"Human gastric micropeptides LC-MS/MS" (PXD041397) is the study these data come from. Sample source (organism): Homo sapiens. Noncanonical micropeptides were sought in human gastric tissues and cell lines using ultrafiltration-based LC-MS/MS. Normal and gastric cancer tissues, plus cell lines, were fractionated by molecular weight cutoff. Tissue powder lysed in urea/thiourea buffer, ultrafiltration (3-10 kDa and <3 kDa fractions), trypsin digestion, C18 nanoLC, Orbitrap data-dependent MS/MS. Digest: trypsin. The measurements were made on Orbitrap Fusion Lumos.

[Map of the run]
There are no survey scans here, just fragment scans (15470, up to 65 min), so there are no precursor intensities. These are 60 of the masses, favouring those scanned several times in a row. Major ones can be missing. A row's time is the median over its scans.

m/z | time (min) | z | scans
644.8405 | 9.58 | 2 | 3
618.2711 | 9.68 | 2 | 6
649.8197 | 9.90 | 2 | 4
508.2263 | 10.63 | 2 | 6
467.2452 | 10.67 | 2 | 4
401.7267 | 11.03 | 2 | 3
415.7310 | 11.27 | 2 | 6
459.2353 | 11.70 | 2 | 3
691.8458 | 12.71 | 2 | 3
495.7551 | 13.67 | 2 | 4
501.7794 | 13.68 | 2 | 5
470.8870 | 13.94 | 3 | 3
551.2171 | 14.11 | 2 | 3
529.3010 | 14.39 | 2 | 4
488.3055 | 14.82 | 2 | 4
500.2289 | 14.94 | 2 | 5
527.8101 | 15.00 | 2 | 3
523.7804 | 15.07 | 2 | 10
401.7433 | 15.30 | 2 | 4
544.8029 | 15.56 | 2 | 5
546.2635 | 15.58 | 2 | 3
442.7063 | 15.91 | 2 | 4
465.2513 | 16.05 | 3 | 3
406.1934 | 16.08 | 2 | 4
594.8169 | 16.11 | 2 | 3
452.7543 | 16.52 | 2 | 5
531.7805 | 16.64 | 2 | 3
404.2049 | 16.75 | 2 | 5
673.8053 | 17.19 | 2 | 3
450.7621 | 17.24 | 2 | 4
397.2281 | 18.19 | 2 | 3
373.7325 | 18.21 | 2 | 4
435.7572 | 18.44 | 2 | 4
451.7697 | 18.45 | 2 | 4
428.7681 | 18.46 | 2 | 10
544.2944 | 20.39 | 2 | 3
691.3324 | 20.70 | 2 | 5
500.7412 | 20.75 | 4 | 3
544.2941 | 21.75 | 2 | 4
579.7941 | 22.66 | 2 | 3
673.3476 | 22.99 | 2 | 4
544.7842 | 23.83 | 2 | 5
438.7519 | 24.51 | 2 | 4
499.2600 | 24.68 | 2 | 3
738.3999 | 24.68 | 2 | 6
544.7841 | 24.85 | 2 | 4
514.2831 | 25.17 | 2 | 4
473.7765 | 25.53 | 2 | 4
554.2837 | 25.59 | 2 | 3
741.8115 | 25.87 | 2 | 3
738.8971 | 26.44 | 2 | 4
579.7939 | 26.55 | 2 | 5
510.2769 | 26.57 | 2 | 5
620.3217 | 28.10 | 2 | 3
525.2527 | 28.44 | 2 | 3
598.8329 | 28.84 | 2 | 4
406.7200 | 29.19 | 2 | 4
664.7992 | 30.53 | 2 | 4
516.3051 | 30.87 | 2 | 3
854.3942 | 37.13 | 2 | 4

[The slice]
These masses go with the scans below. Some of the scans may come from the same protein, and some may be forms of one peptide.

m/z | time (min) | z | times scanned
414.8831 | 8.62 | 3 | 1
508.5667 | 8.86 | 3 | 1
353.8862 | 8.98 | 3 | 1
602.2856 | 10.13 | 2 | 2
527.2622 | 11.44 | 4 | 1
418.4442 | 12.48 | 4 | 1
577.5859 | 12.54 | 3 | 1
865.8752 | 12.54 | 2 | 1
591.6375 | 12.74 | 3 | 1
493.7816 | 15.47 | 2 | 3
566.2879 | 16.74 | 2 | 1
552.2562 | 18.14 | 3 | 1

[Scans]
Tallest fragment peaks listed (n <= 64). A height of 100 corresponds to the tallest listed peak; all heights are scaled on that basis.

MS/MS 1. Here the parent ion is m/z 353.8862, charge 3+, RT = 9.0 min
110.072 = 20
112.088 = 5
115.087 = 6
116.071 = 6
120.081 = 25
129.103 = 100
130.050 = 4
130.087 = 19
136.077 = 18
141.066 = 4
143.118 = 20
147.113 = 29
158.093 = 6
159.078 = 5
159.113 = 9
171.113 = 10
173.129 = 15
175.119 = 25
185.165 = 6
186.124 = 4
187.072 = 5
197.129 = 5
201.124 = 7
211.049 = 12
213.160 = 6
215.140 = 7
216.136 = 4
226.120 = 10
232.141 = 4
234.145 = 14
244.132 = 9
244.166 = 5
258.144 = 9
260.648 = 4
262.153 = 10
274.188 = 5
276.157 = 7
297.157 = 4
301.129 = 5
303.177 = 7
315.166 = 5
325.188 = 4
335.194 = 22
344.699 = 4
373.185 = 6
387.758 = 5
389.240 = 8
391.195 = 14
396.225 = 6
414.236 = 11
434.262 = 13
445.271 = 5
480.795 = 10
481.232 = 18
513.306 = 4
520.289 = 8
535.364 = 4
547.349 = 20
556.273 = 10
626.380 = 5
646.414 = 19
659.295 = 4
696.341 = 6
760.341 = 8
Proposed peptide: VADKVIVTSK
Confidence in the match: high, 99%
Annotated peaks:
y1-H2O	129.103
y1-NH3	130.087
a2	143.118
y1	147.113
b2	171.113
y2-H2O	216.136
y2	234.145
a3	258.144
internal-ADK	315.166
y3	335.194
y7²⁺	387.758
b4-H2O	396.225
b4	414.236
y4	434.262
y8²⁺	445.271
y9²⁺	480.795
b5	513.306
y5	547.349
y6	646.414

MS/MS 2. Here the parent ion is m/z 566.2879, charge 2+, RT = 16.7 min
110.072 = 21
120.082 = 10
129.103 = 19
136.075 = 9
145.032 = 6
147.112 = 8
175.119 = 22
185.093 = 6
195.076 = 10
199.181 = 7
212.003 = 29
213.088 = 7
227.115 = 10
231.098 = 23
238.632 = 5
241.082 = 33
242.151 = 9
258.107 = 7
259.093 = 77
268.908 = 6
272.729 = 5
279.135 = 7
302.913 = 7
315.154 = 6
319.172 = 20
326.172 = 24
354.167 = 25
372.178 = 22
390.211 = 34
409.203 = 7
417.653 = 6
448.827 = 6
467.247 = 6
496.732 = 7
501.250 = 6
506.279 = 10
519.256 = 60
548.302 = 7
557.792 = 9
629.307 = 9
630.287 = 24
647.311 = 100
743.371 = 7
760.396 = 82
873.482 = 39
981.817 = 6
Proposed peptide: EEILQEAGSR
Confidence in the match: high, 99%
Annotated peaks:
y1	175.119
a2	231.098
b2-H2O	241.082
internal-LQ	242.151
internal-QE	258.107
b2	259.093
y6-H2O²⁺	315.154
y3	319.172
b3-H2O	354.167
b3	372.178
y4	390.211
b4-H2O	467.247
y5-H2O	501.250
y5	519.256
y6-H2O	629.307
y6-NH3	630.287
y6	647.311
y7-NH3	743.371
y7	760.396
y8	873.482

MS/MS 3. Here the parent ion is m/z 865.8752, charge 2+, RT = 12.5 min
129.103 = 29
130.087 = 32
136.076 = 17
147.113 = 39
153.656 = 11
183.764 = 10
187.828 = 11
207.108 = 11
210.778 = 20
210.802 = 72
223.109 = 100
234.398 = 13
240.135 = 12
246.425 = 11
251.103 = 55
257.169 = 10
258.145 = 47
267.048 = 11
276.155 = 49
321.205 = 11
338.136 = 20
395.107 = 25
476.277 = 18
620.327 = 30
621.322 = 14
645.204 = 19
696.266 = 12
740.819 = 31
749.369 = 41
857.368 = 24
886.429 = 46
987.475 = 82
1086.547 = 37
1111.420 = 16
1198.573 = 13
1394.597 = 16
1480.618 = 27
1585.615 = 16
Proposed peptide: SYSC[+45.9877]QVMHEGSTVEK
Confidence in the match: fairly high, 90%
Annotated peaks:
y1-H2O	129.103
y1-NH3	130.087
imm(Y)	136.076
y1	147.113
a2	223.109
b2	251.103
y2-H2O	258.145
y2	276.155
b3	338.136
y4	476.277
y6	620.327
y13²⁺	740.819
y7	749.369
y8	886.429
y13	1480.618

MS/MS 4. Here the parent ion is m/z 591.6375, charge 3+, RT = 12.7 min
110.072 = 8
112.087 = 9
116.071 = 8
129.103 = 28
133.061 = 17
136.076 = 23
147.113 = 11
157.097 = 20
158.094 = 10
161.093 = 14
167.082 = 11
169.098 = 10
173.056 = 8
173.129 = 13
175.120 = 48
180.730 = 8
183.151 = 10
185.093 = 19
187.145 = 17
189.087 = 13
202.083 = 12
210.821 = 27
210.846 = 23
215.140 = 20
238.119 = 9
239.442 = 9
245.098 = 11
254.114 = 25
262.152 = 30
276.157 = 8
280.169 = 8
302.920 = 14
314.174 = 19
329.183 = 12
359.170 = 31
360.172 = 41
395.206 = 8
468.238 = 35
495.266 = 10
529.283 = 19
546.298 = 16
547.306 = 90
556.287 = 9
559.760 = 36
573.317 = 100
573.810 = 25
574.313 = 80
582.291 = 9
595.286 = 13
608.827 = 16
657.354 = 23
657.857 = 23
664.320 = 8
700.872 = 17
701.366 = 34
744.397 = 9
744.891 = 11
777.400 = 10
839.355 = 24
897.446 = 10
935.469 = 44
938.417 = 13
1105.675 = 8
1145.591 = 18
Proposed peptide: TSPSSPAPLPHQEATPR
Confidence in the match: high, 99%
Annotated peaks:
imm(H)	110.072
imm(R-NH3)	112.087
y1-NH3	158.094
a2	161.093
y1	175.120
b2	189.087
y8²⁺	468.238
y10²⁺	573.317
y11²⁺	608.827
y12²⁺	657.354
y12²⁺ iso1	657.857
y13²⁺	700.872
y6	701.366
y14²⁺	744.397
y10	1145.591

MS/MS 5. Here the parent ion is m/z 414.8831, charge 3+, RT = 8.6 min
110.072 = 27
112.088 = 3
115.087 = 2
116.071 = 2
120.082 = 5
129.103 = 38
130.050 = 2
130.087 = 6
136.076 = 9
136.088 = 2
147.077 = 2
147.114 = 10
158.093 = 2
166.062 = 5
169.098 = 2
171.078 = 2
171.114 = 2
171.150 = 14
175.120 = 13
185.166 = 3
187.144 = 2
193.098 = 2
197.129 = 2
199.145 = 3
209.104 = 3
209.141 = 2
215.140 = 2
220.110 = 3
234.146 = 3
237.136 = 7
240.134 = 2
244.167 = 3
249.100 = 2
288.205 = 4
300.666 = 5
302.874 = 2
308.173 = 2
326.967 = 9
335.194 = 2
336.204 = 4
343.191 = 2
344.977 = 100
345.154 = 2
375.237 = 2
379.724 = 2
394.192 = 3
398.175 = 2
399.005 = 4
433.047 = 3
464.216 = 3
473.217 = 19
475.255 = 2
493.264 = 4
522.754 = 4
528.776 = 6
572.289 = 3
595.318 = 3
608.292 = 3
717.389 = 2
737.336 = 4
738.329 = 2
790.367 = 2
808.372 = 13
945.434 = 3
Proposed peptide: VVVHAEDGTTSK
Confidence in the match: high, 99%
Annotated peaks:
imm(H)	110.072
y1-H2O	129.103
y1-NH3	130.087
y1	147.114
a2	171.150
b2	199.145
y2	234.146
internal-VHA	308.173
y3	335.194
internal-VVH	336.204
y9-H2O²⁺	464.216
y9²⁺	473.217
y5-H2O	475.255
y5	493.264
y10²⁺	522.754
y11²⁺	572.289
y6	608.292
y7	737.336
y8-H2O	790.367
y8	808.372
y9	945.434

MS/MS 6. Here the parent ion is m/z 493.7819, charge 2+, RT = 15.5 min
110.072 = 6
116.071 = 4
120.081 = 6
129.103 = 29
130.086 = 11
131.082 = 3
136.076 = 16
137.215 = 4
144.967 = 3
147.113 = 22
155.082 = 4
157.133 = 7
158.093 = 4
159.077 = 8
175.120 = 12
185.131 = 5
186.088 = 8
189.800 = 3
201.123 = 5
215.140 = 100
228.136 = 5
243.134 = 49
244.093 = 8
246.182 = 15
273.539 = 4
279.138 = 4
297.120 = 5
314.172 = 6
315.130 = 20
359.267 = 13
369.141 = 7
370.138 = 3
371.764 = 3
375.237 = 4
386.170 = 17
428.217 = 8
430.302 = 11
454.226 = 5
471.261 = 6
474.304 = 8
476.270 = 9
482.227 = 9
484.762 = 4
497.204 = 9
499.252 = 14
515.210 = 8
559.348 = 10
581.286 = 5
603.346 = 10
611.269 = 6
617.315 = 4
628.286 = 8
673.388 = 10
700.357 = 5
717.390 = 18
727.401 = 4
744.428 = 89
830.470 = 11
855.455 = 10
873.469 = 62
Proposed peptide: IEANEALVK
Confidence in the match: high, 99%
Annotated peaks:
y1-H2O	129.103
y1-NH3	130.086
y1	147.113
internal-AL-CO	157.133
internal-AN-CO	158.093
internal-AL	185.131
internal-AN	186.088
a2	215.140
b2	243.134
internal-NE	244.093
y2	246.182
internal-EAN-H2O	297.120
b3	314.172
internal-EAN	315.130
y3	359.267
internal-ANEA	386.170
b4	428.217
y4	430.302
y5	559.348
b6-NH3	611.269
y6	673.388
y7-NH3	727.401
y7	744.428
y8-H2O	855.455
y8	873.469

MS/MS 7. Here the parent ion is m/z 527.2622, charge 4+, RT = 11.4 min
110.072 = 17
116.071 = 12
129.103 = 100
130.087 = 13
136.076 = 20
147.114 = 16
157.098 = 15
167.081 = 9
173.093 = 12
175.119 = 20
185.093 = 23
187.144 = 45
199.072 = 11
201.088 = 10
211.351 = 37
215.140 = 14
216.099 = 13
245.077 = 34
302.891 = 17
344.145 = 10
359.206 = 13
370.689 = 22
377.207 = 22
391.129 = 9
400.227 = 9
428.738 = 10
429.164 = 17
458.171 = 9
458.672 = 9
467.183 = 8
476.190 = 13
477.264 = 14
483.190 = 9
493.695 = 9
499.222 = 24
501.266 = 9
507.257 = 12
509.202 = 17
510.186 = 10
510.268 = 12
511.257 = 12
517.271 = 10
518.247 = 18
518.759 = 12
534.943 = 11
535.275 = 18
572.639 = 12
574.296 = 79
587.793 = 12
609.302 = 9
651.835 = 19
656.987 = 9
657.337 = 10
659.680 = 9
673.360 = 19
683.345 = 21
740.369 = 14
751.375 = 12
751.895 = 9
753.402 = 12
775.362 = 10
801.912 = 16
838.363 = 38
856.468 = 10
Proposed peptide: M(ox)DQITAQKEEDKVGGTPSR
Confidence in the match: high, 99%
Annotated peaks:
y1	175.119
b2-CH4SO	199.072
internal-GGT	216.099
y3	359.206
b3	391.129
y14³⁺	501.266
y5	517.271
y15³⁺	534.943
y15³⁺ iso1	535.275
y16³⁺	572.639
y6	574.296
y11²⁺	587.793
y12²⁺	651.835
y7	673.360
y15²⁺	801.912

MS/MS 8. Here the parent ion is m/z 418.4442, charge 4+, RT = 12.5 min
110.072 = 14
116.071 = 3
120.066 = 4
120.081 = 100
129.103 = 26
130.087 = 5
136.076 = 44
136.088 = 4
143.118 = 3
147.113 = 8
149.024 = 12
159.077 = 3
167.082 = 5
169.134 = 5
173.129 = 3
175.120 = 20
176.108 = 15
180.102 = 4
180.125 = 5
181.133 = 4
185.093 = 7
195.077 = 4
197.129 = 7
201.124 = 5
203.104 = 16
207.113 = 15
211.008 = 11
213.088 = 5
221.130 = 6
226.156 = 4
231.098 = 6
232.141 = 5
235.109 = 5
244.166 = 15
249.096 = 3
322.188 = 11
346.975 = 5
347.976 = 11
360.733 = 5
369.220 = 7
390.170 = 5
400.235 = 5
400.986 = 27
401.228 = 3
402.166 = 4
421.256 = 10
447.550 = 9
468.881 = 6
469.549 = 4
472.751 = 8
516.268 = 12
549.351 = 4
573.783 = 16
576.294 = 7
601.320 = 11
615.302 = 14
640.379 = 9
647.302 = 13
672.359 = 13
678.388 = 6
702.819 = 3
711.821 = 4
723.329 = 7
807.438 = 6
Proposed peptide: FTEM(ox)DSHEEKVFR
Confidence in the match: high, 99%
Annotated peaks:
imm(H)	110.072
imm(F)	120.081
y1	175.120
a2	221.130
y2	322.188
y3	421.256
y7²⁺	472.751
y8²⁺	516.268
y4	549.351
y9²⁺	573.783
y10-CH4SO²⁺	615.302
y10²⁺	647.302
y5	678.388
y11-H2O²⁺	702.819
y11²⁺	711.821
y6	807.438

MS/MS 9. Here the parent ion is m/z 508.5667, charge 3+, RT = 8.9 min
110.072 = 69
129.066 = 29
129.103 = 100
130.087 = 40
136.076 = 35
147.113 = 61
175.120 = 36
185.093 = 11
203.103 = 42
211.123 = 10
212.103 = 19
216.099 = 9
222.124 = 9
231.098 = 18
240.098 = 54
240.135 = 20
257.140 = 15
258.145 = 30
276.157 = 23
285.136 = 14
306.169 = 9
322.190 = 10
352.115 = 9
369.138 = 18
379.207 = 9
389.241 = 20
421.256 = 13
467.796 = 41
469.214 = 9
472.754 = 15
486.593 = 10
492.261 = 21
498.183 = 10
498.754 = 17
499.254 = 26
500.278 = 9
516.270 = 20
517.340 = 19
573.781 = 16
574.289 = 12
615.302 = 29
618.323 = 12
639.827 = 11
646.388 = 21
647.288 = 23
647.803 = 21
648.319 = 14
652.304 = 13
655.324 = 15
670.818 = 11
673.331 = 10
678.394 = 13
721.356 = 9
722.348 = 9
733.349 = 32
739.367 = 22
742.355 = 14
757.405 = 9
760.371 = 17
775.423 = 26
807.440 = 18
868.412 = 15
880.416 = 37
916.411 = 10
Relative to scan 8, the neutral mass is about 147.07 Da lighter. Recurring here: scan 8's y1, y2, y3, y5, y6, y7²⁺, y8²⁺ and y9²⁺.
Proposed peptide: TEM(ox)DSHEEKVFR
Confidence in the match: high, 99%
Annotated peaks:
imm(H)	110.072
y1	175.120
a2	203.103
b2	231.098
y2	322.190
y3	421.256
y7²⁺	472.754
y8²⁺	516.270
y9²⁺	573.781
y5	678.394
y6	807.440

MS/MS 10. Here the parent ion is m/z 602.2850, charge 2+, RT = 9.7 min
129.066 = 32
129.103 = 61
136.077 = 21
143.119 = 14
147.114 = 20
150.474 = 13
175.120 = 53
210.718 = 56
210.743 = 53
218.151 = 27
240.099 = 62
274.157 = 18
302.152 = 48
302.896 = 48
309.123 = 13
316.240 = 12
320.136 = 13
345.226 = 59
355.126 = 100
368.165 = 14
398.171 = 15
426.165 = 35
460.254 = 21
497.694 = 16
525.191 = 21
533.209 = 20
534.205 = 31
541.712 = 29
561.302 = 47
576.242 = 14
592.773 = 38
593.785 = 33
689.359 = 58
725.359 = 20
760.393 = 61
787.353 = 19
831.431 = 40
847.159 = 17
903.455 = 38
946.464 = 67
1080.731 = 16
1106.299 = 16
Proposed peptide: EQDAAQTDGLR
Confidence in the match: high, 99%
Annotated peaks:
y1	175.120
b2-H2O	240.099
y3	345.226
b3-H2O	355.126
b4-H2O	426.165
y4	460.254
y5	561.302
y6	689.359
y7	760.393
y8	831.431
y9	946.464

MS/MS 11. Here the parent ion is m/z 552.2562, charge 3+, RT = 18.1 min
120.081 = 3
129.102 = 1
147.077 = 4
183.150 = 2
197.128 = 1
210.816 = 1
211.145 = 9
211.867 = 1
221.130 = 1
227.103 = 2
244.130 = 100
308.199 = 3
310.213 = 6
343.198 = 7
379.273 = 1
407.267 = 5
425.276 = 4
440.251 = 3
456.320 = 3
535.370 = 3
Proposed peptide: FTEMDSHEEKVFR
Confidence in the match: very low, 30%
Annotated peaks:
imm(F)	120.081
a2	221.130

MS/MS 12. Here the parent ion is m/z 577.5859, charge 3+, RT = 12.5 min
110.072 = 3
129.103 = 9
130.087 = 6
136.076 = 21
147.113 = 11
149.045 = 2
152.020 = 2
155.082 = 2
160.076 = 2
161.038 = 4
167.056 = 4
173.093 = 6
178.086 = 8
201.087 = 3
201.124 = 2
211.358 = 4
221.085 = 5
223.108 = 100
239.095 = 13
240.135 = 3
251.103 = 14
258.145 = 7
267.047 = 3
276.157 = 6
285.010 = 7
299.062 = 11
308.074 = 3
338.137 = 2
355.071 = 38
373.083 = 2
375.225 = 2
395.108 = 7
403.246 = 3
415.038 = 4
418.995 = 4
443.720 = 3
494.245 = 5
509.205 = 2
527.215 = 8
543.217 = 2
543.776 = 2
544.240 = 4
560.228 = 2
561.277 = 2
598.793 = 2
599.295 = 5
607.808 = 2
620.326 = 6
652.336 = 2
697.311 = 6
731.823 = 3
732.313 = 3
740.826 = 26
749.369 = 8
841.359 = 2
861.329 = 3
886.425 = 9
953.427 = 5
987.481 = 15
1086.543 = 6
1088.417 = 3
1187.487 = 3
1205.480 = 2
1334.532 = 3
The same neutral mass as scan 3, in a different charge state and at about the same time. Shared peaks include that scan's b2, b3, y1, y2, y6, y7, y8 and y13²⁺.
Proposed peptide: SYSC[+45.9877]QVMHEGSTVEK
Confidence in the match: fairly high, 90%
Annotated peaks:
imm(H)	110.072
y1-H2O	129.103
y1-NH3	130.087
imm(Y)	136.076
y1	147.113
internal-TV	201.124
a2	223.108
b2	251.103
y2-H2O	258.145
y2	276.157
b3	338.137
y3	375.225
y8²⁺	443.720
y6	620.326
y12²⁺	697.311
y13-H2O²⁺	731.823
y13-NH3²⁺	732.313
y13²⁺	740.826
y7	749.369
y8	886.425

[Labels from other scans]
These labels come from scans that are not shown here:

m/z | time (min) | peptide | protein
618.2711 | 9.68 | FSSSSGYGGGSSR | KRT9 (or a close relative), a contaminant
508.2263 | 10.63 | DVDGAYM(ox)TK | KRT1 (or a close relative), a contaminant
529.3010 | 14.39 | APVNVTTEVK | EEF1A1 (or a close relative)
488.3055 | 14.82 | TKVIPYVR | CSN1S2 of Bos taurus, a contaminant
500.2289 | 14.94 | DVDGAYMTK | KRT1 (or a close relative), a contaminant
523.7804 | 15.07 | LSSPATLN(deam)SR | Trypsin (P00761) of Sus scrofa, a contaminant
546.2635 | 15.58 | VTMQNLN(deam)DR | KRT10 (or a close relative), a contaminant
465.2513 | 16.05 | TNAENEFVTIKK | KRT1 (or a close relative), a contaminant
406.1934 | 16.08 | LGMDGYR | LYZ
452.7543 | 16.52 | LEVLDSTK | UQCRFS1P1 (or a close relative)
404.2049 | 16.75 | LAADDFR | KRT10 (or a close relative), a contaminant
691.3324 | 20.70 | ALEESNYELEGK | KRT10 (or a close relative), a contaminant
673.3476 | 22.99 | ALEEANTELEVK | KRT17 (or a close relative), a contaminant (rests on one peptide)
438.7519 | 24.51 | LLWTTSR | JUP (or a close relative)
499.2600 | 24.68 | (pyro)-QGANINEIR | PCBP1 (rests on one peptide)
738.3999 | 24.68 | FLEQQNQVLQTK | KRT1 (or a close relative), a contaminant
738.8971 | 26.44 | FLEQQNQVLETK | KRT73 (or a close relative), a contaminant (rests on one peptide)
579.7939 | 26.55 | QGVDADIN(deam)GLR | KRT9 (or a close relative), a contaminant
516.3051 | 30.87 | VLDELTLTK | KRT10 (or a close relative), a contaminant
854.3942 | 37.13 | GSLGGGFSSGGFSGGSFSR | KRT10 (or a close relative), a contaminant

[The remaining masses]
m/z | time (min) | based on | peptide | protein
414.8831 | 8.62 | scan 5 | VVVHAEDGTTSK | ATP5F1D
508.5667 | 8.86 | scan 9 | TEM(ox)DSHEEKVFR | ARCN1
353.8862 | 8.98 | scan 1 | VADKVIVTSK | HSP90B1
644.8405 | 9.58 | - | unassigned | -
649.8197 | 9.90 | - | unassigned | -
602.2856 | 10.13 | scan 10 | EQDAAQTDGLR | SYNPO2
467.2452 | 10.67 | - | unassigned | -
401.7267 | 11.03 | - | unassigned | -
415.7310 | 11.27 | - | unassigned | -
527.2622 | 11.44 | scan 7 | M(ox)DQITAQKEEDKVGGTPSR | SYNPO2
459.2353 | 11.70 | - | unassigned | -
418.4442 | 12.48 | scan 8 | FTEM(ox)DSHEEKVFR | ARCN1
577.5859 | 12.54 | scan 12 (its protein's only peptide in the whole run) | SYSC[+45.9877]QVMHEGSTVEK | IGLL1 (rests on one peptide)
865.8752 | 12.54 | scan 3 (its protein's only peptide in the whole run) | SYSC[+45.9877]QVMHEGSTVEK | IGLL1 (rests on one peptide)
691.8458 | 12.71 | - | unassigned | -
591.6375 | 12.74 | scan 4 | TSPSSPAPLPHQEATPR | SLC4A2
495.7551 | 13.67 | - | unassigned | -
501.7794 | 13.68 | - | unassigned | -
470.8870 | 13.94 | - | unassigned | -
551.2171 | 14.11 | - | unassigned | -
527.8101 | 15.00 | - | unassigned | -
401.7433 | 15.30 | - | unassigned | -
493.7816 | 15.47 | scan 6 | IEANEALVK | ATP5F1D
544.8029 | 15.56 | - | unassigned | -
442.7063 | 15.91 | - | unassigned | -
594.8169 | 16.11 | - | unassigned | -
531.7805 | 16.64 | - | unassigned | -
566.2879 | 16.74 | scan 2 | EEILQEAGSR | SLC4A2
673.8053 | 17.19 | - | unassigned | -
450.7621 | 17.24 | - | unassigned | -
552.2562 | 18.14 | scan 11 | FTEMDSHEEKVFR (only a guess) | ARCN1, if the peptide is right
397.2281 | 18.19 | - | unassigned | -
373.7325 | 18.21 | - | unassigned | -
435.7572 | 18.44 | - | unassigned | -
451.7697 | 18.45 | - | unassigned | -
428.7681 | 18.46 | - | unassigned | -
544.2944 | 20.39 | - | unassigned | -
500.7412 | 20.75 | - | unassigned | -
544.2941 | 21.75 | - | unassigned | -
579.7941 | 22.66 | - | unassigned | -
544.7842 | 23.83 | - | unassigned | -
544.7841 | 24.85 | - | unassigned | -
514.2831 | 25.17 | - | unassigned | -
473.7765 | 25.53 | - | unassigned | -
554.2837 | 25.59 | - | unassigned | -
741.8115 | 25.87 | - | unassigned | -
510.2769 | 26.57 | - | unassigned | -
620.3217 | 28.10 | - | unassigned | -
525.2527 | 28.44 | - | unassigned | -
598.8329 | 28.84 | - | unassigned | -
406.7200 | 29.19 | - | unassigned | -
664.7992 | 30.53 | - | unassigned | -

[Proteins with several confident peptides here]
- Scans 2 and 4: 2 peptides of Anion exchange protein 2 (SLC4A2, P04920). These scans cover residues 48-57 and 169-185 of its 1241 residues.
- Scans 5 and 6: 2 peptides of ATP synthase F(1) complex subunit delta, mitochondrial (ATP5F1D, P30049). These scans cover residues 85-96 and 157-165 of its 168 residues.
- Scans 7 and 10: 2 peptides of Synaptopodin-2 (SYNPO2, Q9UMS6). These scans cover residues 502-531 of its 1093 residues.
- Scans 8 and 9: 2 peptides of Coatomer subunit delta (ARCN1, P48444). These scans cover residues 133-145 of its 511 residues. Scan 11 may belong here too.